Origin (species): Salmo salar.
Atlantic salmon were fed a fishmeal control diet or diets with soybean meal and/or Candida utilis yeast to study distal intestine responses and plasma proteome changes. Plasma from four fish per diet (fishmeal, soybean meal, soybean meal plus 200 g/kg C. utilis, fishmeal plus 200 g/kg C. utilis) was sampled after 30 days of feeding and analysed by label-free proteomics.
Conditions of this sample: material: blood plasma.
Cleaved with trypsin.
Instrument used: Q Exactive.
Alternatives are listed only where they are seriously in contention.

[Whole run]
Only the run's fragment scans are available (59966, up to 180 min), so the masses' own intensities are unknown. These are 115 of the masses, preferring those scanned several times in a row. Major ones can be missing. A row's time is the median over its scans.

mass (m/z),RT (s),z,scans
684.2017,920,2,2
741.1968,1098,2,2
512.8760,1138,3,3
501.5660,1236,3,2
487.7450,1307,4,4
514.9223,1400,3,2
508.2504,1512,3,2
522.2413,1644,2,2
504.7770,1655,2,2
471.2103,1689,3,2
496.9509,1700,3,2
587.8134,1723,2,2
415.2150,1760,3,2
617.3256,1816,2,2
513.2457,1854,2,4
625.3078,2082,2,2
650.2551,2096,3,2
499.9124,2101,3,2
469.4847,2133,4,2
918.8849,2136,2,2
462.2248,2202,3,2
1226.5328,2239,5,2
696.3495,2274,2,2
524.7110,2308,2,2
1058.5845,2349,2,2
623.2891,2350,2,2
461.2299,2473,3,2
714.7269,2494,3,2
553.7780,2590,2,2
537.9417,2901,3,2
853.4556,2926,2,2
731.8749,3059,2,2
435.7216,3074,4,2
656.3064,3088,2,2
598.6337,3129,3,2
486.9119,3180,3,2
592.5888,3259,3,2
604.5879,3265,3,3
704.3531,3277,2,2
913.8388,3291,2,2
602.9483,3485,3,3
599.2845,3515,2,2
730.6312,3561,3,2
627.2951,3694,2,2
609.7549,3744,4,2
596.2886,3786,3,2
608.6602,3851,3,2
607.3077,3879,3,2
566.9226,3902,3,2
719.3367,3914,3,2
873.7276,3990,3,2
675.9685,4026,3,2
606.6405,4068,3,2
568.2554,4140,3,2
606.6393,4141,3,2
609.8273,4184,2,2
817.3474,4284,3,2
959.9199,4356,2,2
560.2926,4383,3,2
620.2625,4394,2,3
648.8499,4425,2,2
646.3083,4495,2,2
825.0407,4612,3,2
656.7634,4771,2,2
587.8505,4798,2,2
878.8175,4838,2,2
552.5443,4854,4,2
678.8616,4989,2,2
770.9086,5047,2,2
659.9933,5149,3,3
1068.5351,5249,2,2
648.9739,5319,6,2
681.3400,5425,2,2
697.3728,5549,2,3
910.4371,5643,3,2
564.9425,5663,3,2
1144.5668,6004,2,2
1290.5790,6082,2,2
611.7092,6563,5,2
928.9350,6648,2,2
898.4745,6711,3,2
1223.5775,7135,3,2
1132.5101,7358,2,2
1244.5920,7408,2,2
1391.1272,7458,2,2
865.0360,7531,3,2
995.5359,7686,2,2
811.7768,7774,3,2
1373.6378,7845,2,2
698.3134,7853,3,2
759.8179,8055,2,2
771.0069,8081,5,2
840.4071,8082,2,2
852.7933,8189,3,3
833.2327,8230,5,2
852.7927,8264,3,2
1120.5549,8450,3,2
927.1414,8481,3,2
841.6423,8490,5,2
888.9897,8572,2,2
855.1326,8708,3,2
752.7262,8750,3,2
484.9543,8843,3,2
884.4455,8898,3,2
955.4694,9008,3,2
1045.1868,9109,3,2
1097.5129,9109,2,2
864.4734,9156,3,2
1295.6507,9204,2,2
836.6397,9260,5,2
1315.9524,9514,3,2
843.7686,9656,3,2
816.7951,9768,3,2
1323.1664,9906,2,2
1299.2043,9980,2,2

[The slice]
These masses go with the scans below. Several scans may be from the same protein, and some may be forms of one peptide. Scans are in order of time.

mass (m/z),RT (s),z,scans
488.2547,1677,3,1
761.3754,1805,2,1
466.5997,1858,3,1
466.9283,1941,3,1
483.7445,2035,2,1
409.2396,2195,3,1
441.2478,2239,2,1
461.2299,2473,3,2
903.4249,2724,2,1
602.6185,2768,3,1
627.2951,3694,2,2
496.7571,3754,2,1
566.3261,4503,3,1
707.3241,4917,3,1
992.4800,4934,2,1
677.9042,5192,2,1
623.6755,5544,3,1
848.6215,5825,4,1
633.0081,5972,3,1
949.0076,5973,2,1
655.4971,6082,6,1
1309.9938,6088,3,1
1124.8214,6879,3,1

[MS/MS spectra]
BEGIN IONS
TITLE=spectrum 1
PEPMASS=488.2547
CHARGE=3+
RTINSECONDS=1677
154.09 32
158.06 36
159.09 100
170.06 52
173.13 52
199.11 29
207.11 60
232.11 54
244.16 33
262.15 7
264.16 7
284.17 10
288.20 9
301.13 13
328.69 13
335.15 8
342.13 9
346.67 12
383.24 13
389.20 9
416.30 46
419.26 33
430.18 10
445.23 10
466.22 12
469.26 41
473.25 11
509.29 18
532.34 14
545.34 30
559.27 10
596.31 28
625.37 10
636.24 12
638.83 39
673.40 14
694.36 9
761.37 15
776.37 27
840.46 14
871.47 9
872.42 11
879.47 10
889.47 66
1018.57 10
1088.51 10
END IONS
Best hit: WC(+57.02)VKSEQELRK 0.99
Source protein: Serotransferrin-1 (tf1, P80426) (or a close relative)
What each peak is: [(159.09, "immonium W"), (264.16, "y4-H2O 2+"), (328.69, "y5-NH3 2+"), (416.30, "y3"), (445.23, "y7 2+"), (509.29, "y8 2+"), (545.34, "y4"), (638.83, "y10 2+"), (673.40, "y5"), (871.47, "y7-H2O"), (889.47, "y7")]

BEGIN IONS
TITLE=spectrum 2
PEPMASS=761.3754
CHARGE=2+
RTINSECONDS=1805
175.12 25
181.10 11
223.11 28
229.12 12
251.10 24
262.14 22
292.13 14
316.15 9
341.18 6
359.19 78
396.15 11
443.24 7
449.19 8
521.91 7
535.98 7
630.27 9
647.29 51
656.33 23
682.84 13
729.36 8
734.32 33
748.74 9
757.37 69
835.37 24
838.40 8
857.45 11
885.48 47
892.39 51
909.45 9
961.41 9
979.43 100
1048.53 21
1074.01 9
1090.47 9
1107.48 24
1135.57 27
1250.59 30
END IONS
Best hit: ASIDSYKTC(+57.02)HLAR 0.99
Source protein: Serotransferrin-1 (tf1, P80426) (or a close relative)
What each peak is: [(175.12, "y1"), (316.15, "internal-SID"), (443.24, "y7 2+"), (656.33, "y5"), (757.37, "y6"), (885.48, "y7"), (1048.53, "y8"), (1135.57, "y9"), (1250.59, "y10")]
Looks chimeric with: YSYQSGTSPTC(+57.02)NR/2 at m/z 760.83, with b2 251.10, y3 449.19, y5 647.29, y6 734.32, y7 835.37, y8 892.39, y9 979.43, y10 1107.48

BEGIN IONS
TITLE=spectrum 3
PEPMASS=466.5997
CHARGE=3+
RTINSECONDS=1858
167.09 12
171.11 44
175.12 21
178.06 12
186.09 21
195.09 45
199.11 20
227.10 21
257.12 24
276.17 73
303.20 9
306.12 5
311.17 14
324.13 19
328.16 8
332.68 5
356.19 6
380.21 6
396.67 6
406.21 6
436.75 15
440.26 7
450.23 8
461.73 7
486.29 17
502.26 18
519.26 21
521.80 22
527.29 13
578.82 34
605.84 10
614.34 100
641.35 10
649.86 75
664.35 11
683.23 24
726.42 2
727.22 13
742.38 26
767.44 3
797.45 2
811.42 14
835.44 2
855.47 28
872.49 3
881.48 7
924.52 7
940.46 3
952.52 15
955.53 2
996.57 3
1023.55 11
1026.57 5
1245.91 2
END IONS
Best hit: VAANAVITRPETR 0.99
Source protein: a variant or close relative of Serotransferrin-1 (tf1, P80426)
What each peak is: [(171.11, "b2"), (175.12, "y1"), (186.09, "internal-AN"), (199.11, "internal-PE-CO"), (227.10, "internal-PE"), (257.12, "internal-AAN"), (276.17, "y2"), (328.16, "internal-AANA"), (356.19, "b4"), (380.21, "y6 2+"), (436.75, "y7 2+"), (440.26, "b9-NH3 2+"), (486.29, "y8 2+"), (502.26, "y4"), (521.80, "y9 2+"), (578.82, "y10 2+"), (614.34, "y11 2+"), (649.86, "y12 2+"), (742.38, "y6-NH3"), (855.47, "y7-NH3"), (872.49, "y7")]

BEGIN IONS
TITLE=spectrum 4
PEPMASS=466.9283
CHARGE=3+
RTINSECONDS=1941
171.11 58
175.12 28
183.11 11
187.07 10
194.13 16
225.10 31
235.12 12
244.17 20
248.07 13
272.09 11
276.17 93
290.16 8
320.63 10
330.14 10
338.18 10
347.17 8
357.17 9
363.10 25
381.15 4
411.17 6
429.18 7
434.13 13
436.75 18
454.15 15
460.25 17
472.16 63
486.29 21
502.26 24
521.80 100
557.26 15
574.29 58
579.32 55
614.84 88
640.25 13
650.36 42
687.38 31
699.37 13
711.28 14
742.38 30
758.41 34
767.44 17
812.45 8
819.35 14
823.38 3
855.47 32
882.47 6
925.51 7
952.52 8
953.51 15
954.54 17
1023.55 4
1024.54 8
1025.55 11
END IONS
Against scan 3, the neutral mass is about 0.99 Da heavier. Recurring here: that scan's b2, y1, y2, y4, y7 2+, y8 2+ and y9 2+. Shifted by that mass, divided by the ion's charge: that scan's b4 to 357.17, y10 2+ to 579.32, y11 2+ to 614.84, y12 2+ to 650.36.
Best hit: VAAN(+0.98)AVITRPETR 0.99
Source protein: a variant or close relative of Serotransferrin-1 (tf1, P80426)
What each peak is: [(171.11, "b2"), (175.12, "y1"), (187.07, "internal-AN(+0.98)"), (276.17, "y2"), (357.17, "b4"), (436.75, "y7 2+"), (486.29, "y8 2+"), (502.26, "y4"), (521.80, "y9 2+"), (579.32, "y10 2+"), (614.84, "y11 2+"), (650.36, "y12 2+"), (742.38, "y6-NH3"), (855.47, "y7-NH3"), (954.54, "y8-NH3")]

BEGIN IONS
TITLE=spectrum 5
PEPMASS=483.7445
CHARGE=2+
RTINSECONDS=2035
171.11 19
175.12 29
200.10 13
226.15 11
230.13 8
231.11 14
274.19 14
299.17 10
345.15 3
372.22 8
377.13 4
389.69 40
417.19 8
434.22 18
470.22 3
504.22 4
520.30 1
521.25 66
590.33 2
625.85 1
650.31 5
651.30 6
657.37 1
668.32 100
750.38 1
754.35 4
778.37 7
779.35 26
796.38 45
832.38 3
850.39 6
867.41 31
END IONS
Best hit: VAQFSC(+57.02)VR 0.99
Source protein: a variant or close relative of Serotransferrin-1 (tf1, P80426)
What each peak is: [(171.11, "b2"), (175.12, "y1"), (200.10, "internal-AQ"), (274.19, "y2"), (299.17, "b3"), (389.69, "y6-H2O 2+"), (417.19, "y3-NH3"), (434.22, "y3"), (504.22, "y4-NH3"), (521.25, "y4"), (650.31, "y5-H2O"), (668.32, "y5"), (778.37, "y6-H2O"), (779.35, "y6-NH3"), (796.38, "y6"), (850.39, "y7-NH3"), (867.41, "y7")]

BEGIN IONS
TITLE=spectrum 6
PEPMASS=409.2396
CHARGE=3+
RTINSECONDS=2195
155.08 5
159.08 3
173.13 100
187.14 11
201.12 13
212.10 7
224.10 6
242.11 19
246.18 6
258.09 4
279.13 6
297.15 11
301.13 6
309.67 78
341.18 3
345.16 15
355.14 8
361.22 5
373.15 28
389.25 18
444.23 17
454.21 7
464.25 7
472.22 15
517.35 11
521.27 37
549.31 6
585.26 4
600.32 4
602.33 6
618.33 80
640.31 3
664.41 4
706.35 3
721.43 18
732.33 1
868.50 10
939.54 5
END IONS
Best hit: KGTAFGFKTLR 0.90
Source protein: Serotransferrin-1 (tf1, P80426) (or a close relative)
What each peak is: [(341.18, "b4-NH3"), (361.22, "y6 2+"), (389.25, "y3"), (517.35, "y4"), (549.31, "y10 2+"), (664.41, "y5"), (721.43, "y6"), (868.50, "y7"), (939.54, "y8")]

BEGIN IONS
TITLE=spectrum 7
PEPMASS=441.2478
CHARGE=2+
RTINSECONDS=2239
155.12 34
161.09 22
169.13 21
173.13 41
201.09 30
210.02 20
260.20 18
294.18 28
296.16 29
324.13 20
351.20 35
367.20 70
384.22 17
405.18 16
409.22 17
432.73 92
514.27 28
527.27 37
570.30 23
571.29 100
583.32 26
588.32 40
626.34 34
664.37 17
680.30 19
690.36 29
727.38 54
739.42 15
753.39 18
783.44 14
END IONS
Best hit: (+26.02)-KGTAFGFK 0.90
Source protein: Serotransferrin-1 (tf1, P80426) (or a close relative)
What each peak is: [(155.12, "b1"), (294.18, "y2"), (296.16, "b3-NH3"), (351.20, "y3"), (367.20, "b4-NH3"), (384.22, "b4"), (432.73, "parent-NH3 2+"), (514.27, "b5-NH3"), (570.30, "b6-H2O"), (571.29, "b6-NH3"), (588.32, "b6"), (727.38, "y7")]

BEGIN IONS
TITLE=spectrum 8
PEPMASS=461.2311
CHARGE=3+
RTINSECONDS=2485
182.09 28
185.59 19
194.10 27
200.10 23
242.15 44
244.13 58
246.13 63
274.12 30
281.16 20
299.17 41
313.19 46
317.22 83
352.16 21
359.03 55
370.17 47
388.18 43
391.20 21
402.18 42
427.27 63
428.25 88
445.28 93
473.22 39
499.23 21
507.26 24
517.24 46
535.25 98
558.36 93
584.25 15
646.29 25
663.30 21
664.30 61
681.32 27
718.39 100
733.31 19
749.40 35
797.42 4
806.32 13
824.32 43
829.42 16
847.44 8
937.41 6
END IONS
Best hit: KDGSFEC(+57.02)IQAVK 0.99
Source protein: a variant or close relative of Serotransferrin-1 (tf1, P80426)
What each peak is: [(185.59, "b4-H2O 2+"), (200.10, "internal-QA"), (242.15, "internal-IQ"), (244.13, "b2"), (246.13, "internal-C(+57.02)I-CO"), (274.12, "internal-C(+57.02)I"), (299.17, "internal-QAV"), (313.19, "internal-IQA"), (317.22, "y3"), (370.17, "b4-H2O"), (388.18, "b4"), (402.18, "internal-C(+57.02)IQ"), (427.27, "y4-H2O"), (428.25, "y4-NH3"), (445.28, "y4"), (473.22, "internal-C(+57.02)IQA"), (507.26, "a5"), (517.24, "b5-H2O"), (535.25, "b5"), (558.36, "y5"), (646.29, "b6-H2O"), (664.30, "b6"), (718.39, "y6"), (806.32, "b7-H2O"), (824.32, "b7"), (829.42, "y7-H2O"), (847.44, "y7"), (937.41, "b8")]

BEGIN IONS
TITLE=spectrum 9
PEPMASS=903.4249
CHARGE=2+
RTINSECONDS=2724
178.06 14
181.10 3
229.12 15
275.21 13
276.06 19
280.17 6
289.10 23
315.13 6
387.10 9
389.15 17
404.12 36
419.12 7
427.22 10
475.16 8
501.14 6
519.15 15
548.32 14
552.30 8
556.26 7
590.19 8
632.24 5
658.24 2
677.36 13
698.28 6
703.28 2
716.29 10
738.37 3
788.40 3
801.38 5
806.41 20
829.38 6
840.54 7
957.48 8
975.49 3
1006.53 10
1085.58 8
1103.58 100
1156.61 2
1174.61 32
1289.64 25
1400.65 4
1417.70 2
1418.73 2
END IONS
Best hit: IDC(+57.02)QDAPTVEEC(+57.02)IKK 0.99
Source protein: a variant or close relative of Serotransferrin-1 (tf1, P80426)
What each peak is: [(229.12, "b2"), (275.21, "y2"), (276.06, "internal-DC(+57.02)"), (289.10, "internal-C(+57.02)Q"), (315.13, "internal-QDA"), (389.15, "b3"), (404.12, "internal-DC(+57.02)Q"), (419.12, "internal-EEC(+57.02)"), (427.22, "internal-PTVE"), (475.16, "internal-C(+57.02)QDA"), (519.15, "internal-DC(+57.02)QD"), (548.32, "y4"), (552.30, "y9 2+"), (556.26, "internal-PTVEE"), (632.24, "b5"), (677.36, "y5"), (703.28, "b6"), (716.29, "internal-PTVEEC(+57.02)"), (788.40, "y6-H2O"), (806.41, "y6"), (1006.53, "y8"), (1103.58, "y9"), (1156.61, "y10-H2O"), (1174.61, "y10"), (1289.64, "y11"), (1417.70, "y12")]

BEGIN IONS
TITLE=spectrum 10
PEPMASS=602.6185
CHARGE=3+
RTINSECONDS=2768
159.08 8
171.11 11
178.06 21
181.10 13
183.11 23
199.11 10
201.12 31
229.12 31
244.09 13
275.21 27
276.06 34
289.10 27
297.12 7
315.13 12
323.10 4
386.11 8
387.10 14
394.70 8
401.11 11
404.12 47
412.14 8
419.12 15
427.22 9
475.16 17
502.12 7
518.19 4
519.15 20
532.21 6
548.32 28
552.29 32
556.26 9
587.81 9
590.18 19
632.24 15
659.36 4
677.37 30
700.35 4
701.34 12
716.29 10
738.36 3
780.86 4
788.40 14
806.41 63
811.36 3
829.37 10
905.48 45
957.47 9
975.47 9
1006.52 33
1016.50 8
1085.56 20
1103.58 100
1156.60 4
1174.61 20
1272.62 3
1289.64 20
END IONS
The same neutral mass as scan 9, in a different charge state. The peaks in common include that scan's y4, y5, y6, y8, y9, y9 2+, y10 and y11.
Best hit: IDC(+57.02)QDAPTVEEC(+57.02)IKK 0.99
Source protein: a variant or close relative of Serotransferrin-1 (tf1, P80426)
What each peak is: [(171.11, "internal-PT-CO"), (181.10, "internal-PT-H2O"), (199.11, "internal-PT"), (201.12, "a2"), (229.12, "b2"), (244.09, "internal-QD"), (275.21, "y2"), (276.06, "internal-DC(+57.02)"), (289.10, "internal-C(+57.02)Q"), (315.13, "internal-QDA"), (394.70, "y6-H2O 2+"), (401.11, "internal-EEC(+57.02)-H2O"), (404.12, "internal-DC(+57.02)Q"), (419.12, "internal-EEC(+57.02)"), (427.22, "internal-PTVE"), (475.16, "internal-C(+57.02)QDA"), (518.19, "internal-VEEC(+57.02)"), (519.15, "internal-DC(+57.02)QD"), (532.21, "internal-EEC(+57.02)I"), (548.32, "y4"), (552.29, "y9 2+"), (556.26, "internal-PTVEE"), (587.81, "y10 2+"), (632.24, "b5"), (659.36, "y5-H2O"), (677.37, "y5"), (700.35, "y12-H2O 2+"), (716.29, "internal-PTVEEC(+57.02)"), (780.86, "y13-NH3 2+"), (788.40, "y6-H2O"), (806.41, "y6"), (905.48, "y7"), (1006.52, "y8"), (1085.56, "y9-H2O"), (1103.58, "y9"), (1156.60, "y10-H2O"), (1174.61, "y10"), (1272.62, "y11-NH3"), (1289.64, "y11")]

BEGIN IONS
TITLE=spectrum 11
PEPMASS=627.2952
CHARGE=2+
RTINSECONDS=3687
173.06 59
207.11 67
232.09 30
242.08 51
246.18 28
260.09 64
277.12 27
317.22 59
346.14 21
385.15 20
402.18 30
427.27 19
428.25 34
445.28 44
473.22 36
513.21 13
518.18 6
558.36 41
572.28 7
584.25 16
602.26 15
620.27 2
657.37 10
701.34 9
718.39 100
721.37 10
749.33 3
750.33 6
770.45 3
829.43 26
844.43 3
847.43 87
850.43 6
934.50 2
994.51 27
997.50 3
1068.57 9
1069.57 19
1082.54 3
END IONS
Against scan 8, the neutral mass is about 128.10 Da lighter. Shared peaks include that scan's y3, y4, y5, y6 and y7. Moved by the same mass: that scan's b4 to 260.09 (b3 here).
Best hit: DGSFEC(+57.02)IQAVK 0.99
Source protein: a variant or close relative of Serotransferrin-1 (tf1, P80426)
What each peak is: [(173.06, "b2"), (232.09, "a3"), (242.08, "b3-H2O"), (246.18, "y2"), (260.09, "b3"), (277.12, "internal-FE"), (317.22, "y3"), (402.18, "internal-C(+57.02)IQ"), (427.27, "y4-H2O"), (428.25, "y4-NH3"), (445.28, "y4"), (473.22, "internal-C(+57.02)IQA"), (518.18, "b5-H2O"), (558.36, "y5"), (718.39, "y6"), (829.43, "y7-H2O"), (847.43, "y7"), (994.51, "y8")]

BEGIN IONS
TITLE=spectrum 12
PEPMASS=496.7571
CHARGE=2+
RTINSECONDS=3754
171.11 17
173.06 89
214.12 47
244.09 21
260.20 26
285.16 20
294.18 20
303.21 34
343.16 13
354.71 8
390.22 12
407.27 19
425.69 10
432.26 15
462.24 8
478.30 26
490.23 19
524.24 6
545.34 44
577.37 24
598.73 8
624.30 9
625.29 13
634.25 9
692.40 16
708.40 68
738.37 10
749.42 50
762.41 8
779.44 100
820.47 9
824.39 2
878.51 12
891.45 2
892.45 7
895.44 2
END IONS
Best hit: DGAGDVAFIK 0.99
Source protein: Serotransferrin-1 (tf1, P80426) (or a close relative)
What each peak is: [(173.06, "b2"), (244.09, "b3"), (260.20, "y2"), (343.16, "internal-AGDV"), (407.27, "y3"), (478.30, "y4"), (577.37, "y5"), (692.40, "y6"), (749.42, "y7")]

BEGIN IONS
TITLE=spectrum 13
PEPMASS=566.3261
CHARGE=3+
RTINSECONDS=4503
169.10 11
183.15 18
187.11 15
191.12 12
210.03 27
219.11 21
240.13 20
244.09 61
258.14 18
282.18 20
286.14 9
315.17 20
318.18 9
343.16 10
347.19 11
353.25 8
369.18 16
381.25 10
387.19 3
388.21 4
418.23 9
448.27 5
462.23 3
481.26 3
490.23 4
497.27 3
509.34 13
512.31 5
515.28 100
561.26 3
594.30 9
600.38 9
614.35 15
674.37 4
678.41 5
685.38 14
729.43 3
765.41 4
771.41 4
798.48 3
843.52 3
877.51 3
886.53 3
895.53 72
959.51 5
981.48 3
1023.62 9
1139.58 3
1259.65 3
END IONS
Best hit: AGDVAFIKPLAVPAAEK 0.99
Source protein: Serotransferrin-1 (tf1, P80426) (or a close relative)
What each peak is: [(169.10, "internal-PA"), (191.12, "internal-AF-CO"), (219.11, "internal-AF"), (240.13, "internal-PAA"), (244.09, "b3"), (258.14, "y5 2+"), (282.18, "internal-PLA"), (286.14, "internal-DVA"), (315.17, "a4"), (318.18, "internal-VAF"), (343.16, "b4"), (347.19, "y3"), (369.18, "internal-PAAE"), (381.25, "internal-PLAV"), (418.23, "y4"), (448.27, "y9 2+"), (497.27, "y5-H2O"), (512.31, "y10 2+"), (515.28, "y5"), (561.26, "b6"), (614.35, "y6"), (685.38, "y7"), (798.48, "y8"), (877.51, "y9-H2O"), (895.53, "y9"), (1023.62, "y10")]

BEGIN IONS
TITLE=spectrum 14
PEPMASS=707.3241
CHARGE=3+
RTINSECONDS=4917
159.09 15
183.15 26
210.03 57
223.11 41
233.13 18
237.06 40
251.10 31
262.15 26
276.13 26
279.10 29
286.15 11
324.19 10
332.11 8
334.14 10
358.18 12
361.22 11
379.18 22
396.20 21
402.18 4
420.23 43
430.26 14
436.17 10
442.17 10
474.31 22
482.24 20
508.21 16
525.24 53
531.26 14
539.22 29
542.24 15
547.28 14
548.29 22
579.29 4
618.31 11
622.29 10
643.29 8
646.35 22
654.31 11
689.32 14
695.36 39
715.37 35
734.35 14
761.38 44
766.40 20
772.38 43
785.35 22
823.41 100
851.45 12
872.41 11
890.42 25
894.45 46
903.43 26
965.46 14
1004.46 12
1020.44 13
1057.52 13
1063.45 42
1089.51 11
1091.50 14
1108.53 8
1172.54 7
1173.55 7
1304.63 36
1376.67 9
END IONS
Best hit: SHK(+43.01)EPYYDYAGAFQC(+57.02)LK 0.45 / (+43.01)-SHKEPYYDYAGAFQC(+57.02)LK 0.40
Positional isomers that this scan does not fully resolve.
Source protein: Serotransferrin-1 (tf1, P80426) (or a close relative)
What each peak is (top candidate): [(276.13, "internal-GAF"), (396.20, "b3"), (420.23, "y3"), (436.17, "internal-FQC(+57.02)"), (508.21, "b4-NH3"), (525.24, "b4"), (531.26, "y4-NH3"), (539.22, "internal-PYYD"), (548.29, "y4"), (622.29, "b5"), (695.36, "y5"), (766.40, "y6"), (823.41, "y7"), (894.45, "y8"), (1057.52, "y9"), (1063.45, "b8"), (1172.54, "y10"), (1173.55, "y10 isotope")]

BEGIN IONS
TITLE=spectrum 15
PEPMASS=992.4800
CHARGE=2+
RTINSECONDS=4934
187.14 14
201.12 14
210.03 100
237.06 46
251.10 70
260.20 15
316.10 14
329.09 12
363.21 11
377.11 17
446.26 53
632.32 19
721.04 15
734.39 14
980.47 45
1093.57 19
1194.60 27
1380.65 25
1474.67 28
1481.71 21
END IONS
Best hit: VKC(+57.02)DTWTINSFADGEIK 0.99
Source protein: a variant or close relative of Serotransferrin-1 (tf1, P80426)
What each peak is: [(260.20, "y2"), (377.11, "internal-C(+57.02)DT"), (446.26, "y4"), (632.32, "y6"), (980.47, "y9"), (1093.57, "y10"), (1194.60, "y11"), (1380.65, "y12"), (1481.71, "y13")]

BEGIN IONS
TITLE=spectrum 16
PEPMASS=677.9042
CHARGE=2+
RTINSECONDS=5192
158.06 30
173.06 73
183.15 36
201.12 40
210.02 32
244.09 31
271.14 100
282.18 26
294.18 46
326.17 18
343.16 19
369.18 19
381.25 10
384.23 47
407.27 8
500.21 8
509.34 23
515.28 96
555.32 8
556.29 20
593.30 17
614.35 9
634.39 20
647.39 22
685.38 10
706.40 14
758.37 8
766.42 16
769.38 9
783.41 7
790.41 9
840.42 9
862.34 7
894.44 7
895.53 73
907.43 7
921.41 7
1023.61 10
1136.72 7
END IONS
Against scan 13, this peptide measures about 342.16 Da lighter. Recurring here: that scan's y5, y6, y7, y9 and y10.
Best hit: AFIKPLAVPAAEK 0.99
Source protein: Serotransferrin-1 (tf1, P80426) (or a close relative)
What each peak is: [(282.18, "internal-PLA"), (369.18, "internal-PAAE"), (381.25, "internal-PLAV"), (515.28, "y5"), (614.35, "y6"), (685.38, "y7"), (895.53, "y9"), (1023.61, "y10"), (1136.72, "y11")]

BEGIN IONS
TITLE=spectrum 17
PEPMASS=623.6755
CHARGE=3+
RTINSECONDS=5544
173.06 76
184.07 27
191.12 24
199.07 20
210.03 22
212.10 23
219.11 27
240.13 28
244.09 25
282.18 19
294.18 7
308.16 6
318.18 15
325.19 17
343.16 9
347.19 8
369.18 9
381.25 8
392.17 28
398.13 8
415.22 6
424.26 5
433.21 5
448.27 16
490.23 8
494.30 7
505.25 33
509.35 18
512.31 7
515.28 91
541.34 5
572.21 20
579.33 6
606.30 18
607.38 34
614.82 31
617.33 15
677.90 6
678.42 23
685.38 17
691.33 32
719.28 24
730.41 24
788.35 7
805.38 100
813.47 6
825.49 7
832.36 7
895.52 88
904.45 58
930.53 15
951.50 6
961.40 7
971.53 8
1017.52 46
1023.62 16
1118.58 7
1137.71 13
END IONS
Against scan 13, this peptide measures about 172.05 Da heavier. Shared peaks include that scan's y3, y5, y7, y9, y10 and y10 2+.
Best hit: DGAGDVAFIKPLAVPAAEK 0.90
Source protein: Serotransferrin-1 (tf1, P80426) (or a close relative)
What each peak is: [(173.06, "b2"), (240.13, "internal-PAA"), (244.09, "b3"), (282.18, "internal-PLA"), (318.18, "internal-VAF"), (343.16, "internal-AGDV"), (347.19, "y3"), (369.18, "internal-PAAE"), (381.25, "internal-PLAV"), (398.13, "b5-H2O"), (433.21, "internal-DVAF"), (512.31, "y10 2+"), (515.28, "y5"), (685.38, "y7"), (895.52, "y9"), (1023.62, "y10")]

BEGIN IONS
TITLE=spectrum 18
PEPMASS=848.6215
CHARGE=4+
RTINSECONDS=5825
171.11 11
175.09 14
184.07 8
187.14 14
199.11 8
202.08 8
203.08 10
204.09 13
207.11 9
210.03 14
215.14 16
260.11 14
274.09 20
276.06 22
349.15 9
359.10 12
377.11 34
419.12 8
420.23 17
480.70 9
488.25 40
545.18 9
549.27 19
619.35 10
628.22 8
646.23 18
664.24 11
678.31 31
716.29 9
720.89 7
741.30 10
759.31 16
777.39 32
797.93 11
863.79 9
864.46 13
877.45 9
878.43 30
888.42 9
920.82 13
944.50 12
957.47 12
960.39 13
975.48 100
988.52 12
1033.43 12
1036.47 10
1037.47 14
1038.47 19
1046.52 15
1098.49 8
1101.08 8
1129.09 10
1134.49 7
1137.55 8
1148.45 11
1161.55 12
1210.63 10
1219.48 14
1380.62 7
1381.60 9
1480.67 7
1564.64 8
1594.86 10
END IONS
Best hit: C(+57.02)DTWTINSFADGESKIDC(+57.02)QDAPTVEEC(+57.02)IK isolated at M+2 0.85
Source protein: a variant or close relative of Serotransferrin-1 (tf1, P80426)
What each peak is: [(171.11, "internal-PT-CO"), (184.07, "internal-NS-H2O"), (187.14, "internal-TI-CO"), (199.11, "internal-PT"), (202.08, "internal-NS"), (215.14, "internal-TI"), (276.06, "b2"), (349.15, "internal-NSF"), (359.10, "b3-H2O"), (377.11, "b3"), (419.12, "internal-EEC(+57.02)"), (420.23, "y3"), (488.25, "y8 2+"), (545.18, "b4-H2O"), (549.27, "y4"), (646.23, "b5-H2O"), (664.24, "b5"), (678.31, "y5"), (716.29, "internal-PTVEEC(+57.02)"), (759.31, "b6-H2O"), (777.39, "y6"), (878.43, "y7"), (957.47, "y8-H2O"), (960.39, "b8-H2O"), (975.48, "y8"), (1046.52, "y9"), (1161.55, "y10")]

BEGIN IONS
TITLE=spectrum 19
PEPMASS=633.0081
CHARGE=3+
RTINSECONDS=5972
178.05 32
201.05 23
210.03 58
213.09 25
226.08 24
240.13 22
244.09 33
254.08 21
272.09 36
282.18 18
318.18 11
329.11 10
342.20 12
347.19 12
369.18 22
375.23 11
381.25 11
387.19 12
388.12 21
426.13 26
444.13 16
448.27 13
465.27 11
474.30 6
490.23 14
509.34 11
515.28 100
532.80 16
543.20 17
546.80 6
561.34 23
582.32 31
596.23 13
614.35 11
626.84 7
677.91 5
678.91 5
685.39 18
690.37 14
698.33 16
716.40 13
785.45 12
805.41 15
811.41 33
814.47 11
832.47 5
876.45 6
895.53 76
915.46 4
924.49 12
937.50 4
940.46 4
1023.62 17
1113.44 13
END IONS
Against scan 17, this peptide measures about 28.00 Da heavier. Shared peaks include scan 17's y3, y5, y7, y9 and y10. Moved by the same mass: scan 17's b2 to 201.05, b3 to 272.09.
Best hit: (+27.99)-DGAGDVAFIKPLAVPAAEK 0.85
Source protein: Serotransferrin-1 (tf1, P80426) (or a close relative)
What each peak is: [(201.05, "b2"), (240.13, "internal-PAA"), (244.09, "a3"), (254.08, "b3-H2O"), (272.09, "b3"), (282.18, "internal-PLA"), (318.18, "internal-VAF"), (329.11, "b4"), (347.19, "y3"), (369.18, "internal-PAAE"), (381.25, "internal-PLAV"), (426.13, "b5-H2O"), (444.13, "b5"), (448.27, "y9 2+"), (515.28, "y5"), (543.20, "b6"), (596.23, "b7-H2O"), (614.35, "y6"), (677.91, "y13 2+"), (685.39, "y7"), (895.53, "y9"), (1023.62, "y10")]

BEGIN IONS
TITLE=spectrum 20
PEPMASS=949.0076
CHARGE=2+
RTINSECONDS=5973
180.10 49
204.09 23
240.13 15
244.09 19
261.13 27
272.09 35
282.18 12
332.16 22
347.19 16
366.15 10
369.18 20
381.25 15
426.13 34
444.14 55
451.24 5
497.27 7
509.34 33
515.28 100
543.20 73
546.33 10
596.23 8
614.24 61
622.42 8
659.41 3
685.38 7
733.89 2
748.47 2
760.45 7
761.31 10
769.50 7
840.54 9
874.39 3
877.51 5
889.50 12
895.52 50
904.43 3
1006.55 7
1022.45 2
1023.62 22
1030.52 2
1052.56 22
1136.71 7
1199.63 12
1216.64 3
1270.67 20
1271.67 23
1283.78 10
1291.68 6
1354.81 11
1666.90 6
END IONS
The same neutral mass as scan 19, in a different charge state and at about the same time. Shared peaks include that scan's b3, b5, b6, y3, y5, y7, y9 and y10.
Best hit: (+27.99)-DGAGDVAFIKPLAVPAAEK 0.90
Source protein: Serotransferrin-1 (tf1, P80426) (or a close relative)
What each peak is: [(240.13, "internal-PAA"), (244.09, "a3"), (272.09, "b3"), (282.18, "internal-PLA"), (347.19, "y3"), (369.18, "internal-PAAE"), (381.25, "internal-PLAV"), (426.13, "b5-H2O"), (444.14, "b5"), (497.27, "y5-H2O"), (515.28, "y5"), (543.20, "b6"), (596.23, "b7-H2O"), (614.24, "b7"), (685.38, "y7"), (761.31, "b8"), (874.39, "b9"), (895.52, "y9"), (1023.62, "y10"), (1136.71, "y11"), (1283.78, "y12"), (1354.81, "y13")]

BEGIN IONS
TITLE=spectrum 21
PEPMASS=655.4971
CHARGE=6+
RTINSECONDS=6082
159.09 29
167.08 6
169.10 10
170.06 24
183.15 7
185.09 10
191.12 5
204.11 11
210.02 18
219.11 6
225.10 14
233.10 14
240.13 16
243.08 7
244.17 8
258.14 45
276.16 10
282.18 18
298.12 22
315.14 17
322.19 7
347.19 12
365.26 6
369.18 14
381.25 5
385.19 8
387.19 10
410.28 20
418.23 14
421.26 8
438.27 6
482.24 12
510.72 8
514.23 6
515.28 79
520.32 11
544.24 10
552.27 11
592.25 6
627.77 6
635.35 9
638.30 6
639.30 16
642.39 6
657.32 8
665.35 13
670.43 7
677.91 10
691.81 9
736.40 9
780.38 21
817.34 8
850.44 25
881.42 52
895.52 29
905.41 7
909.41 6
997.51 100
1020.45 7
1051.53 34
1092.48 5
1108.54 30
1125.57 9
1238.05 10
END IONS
Best hit: SHKEPYYDYAGAFQC(+57.02)LKDGAGDVAFIKPLAVPAAEK isolated at M+1 0.85
Source protein: Serotransferrin-1 (tf1, P80426) (or a close relative)
What each peak is: [(225.10, "b2"), (240.13, "internal-PAA"), (258.14, "y5 2+"), (276.16, "y2"), (282.18, "internal-PLA"), (347.19, "y3"), (369.18, "internal-PAAE"), (381.25, "internal-PLAV"), (410.28, "internal-KPLA"), (418.23, "y4"), (482.24, "b4"), (510.72, "b8 2+"), (515.28, "y5"), (592.25, "b9 2+"), (627.77, "b10 2+"), (642.39, "y12 2+"), (677.91, "y13 2+"), (691.81, "b12 2+"), (895.52, "y9"), (905.41, "b7"), (1020.45, "b8")]

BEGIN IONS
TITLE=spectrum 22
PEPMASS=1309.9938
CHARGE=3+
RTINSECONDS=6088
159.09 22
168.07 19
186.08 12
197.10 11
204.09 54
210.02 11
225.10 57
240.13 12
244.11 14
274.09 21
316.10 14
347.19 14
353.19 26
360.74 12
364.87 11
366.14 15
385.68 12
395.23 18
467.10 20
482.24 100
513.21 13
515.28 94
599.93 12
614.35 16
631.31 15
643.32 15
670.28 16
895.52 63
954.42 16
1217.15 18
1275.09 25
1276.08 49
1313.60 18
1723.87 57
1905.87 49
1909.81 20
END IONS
Best hit: SHKEPYYDYAGAFQC(+57.02)LKDGAGDVAFIKPLAVPAAEK isolated at M+1 0.55
Source protein: Serotransferrin-1 (tf1, P80426) (or a close relative), if the peptide is right
What each peak is: [(197.10, "a2"), (225.10, "b2"), (240.13, "internal-PAA"), (347.19, "y3"), (353.19, "b3"), (482.24, "b4"), (515.28, "y5"), (614.35, "y6"), (895.52, "y9")]

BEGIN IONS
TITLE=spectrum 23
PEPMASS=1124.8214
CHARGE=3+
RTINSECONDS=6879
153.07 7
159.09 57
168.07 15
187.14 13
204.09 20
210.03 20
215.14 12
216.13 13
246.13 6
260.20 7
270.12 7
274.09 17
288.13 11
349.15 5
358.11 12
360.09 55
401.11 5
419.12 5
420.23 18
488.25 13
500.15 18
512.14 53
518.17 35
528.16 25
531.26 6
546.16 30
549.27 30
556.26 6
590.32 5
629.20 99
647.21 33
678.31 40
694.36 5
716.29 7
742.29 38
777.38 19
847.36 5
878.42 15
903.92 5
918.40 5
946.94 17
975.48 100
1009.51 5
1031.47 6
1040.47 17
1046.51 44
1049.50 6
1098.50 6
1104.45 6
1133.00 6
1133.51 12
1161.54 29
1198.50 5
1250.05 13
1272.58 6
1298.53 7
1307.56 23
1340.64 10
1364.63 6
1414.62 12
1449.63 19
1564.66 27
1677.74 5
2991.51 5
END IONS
Best hit: C(+39.99)DTWTINSFADGESKIDC(+57.02)QDAPTVEEC(+57.02)IK 0.70
Source protein: a variant or close relative of Serotransferrin-1 (tf1, P80426), if the peptide is right
What each peak is: [(159.09, "immonium W"), (187.14, "internal-TI-CO"), (215.14, "internal-TI"), (216.13, "internal-SK"), (260.20, "y2"), (270.12, "internal-TW-H2O"), (288.13, "internal-TW"), (349.15, "internal-NSF"), (360.09, "b3"), (401.11, "internal-EEC(+57.02)-H2O"), (419.12, "internal-EEC(+57.02)"), (420.23, "y3"), (488.25, "y8 2+"), (518.17, "a4"), (528.16, "b4-H2O"), (531.26, "y4-H2O"), (546.16, "b4"), (549.27, "y4"), (556.26, "internal-PTVEE"), (629.20, "b5-H2O"), (647.21, "b5"), (678.31, "y5"), (716.29, "internal-PTVEEC(+57.02)"), (742.29, "b6-H2O"), (777.38, "y6"), (878.42, "y7"), (946.94, "y16 2+"), (975.48, "y8"), (1031.47, "y18-NH3 2+"), (1046.51, "y9"), (1133.00, "y20 2+"), (1133.51, "y20 2+ isotope"), (1161.54, "y10"), (1250.05, "y22 2+"), (1272.58, "y11-NH3"), (1298.53, "b23 2+"), (1449.63, "y12"), (1564.66, "y13"), (1677.74, "y14")]

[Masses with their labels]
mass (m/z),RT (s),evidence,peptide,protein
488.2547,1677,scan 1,WC(+57.02)VKSEQELRK,tf1 (or a close relative)
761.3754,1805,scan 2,ASIDSYKTC(+57.02)HLAR,tf1 (or a close relative)
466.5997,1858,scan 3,VAANAVITRPETR,a variant or close relative of tf1
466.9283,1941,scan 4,VAAN(+0.98)AVITRPETR,a variant or close relative of tf1
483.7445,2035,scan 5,VAQFSC(+57.02)VR,a variant or close relative of tf1
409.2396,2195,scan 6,KGTAFGFKTLR,tf1 (or a close relative)
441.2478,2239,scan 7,(+26.02)-KGTAFGFK,tf1 (or a close relative)
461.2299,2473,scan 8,KDGSFEC(+57.02)IQAVK,a variant or close relative of tf1
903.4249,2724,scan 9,IDC(+57.02)QDAPTVEEC(+57.02)IKK,a variant or close relative of tf1
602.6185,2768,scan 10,IDC(+57.02)QDAPTVEEC(+57.02)IKK,a variant or close relative of tf1
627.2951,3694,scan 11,DGSFEC(+57.02)IQAVK,a variant or close relative of tf1
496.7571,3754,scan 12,DGAGDVAFIK,tf1 (or a close relative)
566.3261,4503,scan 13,AGDVAFIKPLAVPAAEK,tf1 (or a close relative)
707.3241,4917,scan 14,SHK(+43.01)EPYYDYAGAFQC(+57.02)LK (site uncertain),tf1 (or a close relative)
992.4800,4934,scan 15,VKC(+57.02)DTWTINSFADGEIK,a variant or close relative of tf1
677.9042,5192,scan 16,AFIKPLAVPAAEK,tf1 (or a close relative)
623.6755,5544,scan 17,DGAGDVAFIKPLAVPAAEK,tf1 (or a close relative)
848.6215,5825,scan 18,C(+57.02)DTWTINSFADGESKIDC(+57.02)QDAPTVEEC(+57.02)IK isolated at M+2,a variant or close relative of tf1
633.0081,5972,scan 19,(+27.99)-DGAGDVAFIKPLAVPAAEK,tf1 (or a close relative)
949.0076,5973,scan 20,(+27.99)-DGAGDVAFIKPLAVPAAEK,tf1 (or a close relative)
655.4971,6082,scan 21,SHKEPYYDYAGAFQC(+57.02)LKDGAGDVAFIKPLAVPAAEK isolated at M+1,tf1 (or a close relative)
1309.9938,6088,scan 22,SHKEPYYDYAGAFQC(+57.02)LKDGAGDVAFIKPLAVPAAEK isolated at M+1 (uncertain),"tf1 (or a close relative), if the peptide is right"
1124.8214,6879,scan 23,C(+39.99)DTWTINSFADGESKIDC(+57.02)QDAPTVEEC(+57.02)IK (uncertain),"a variant or close relative of tf1, if the peptide is right"

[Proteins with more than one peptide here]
- Scans 1, 2, 3, 4, 5, 6, 7, 8, 9, 10, 11, 12, 13, 14, 15, 16, 17, 18, 19, 20 and 21: 17 peptides of Serotransferrin-1 (tf1, P80426) or of its close relatives. Scans 22 and 23 may belong here too.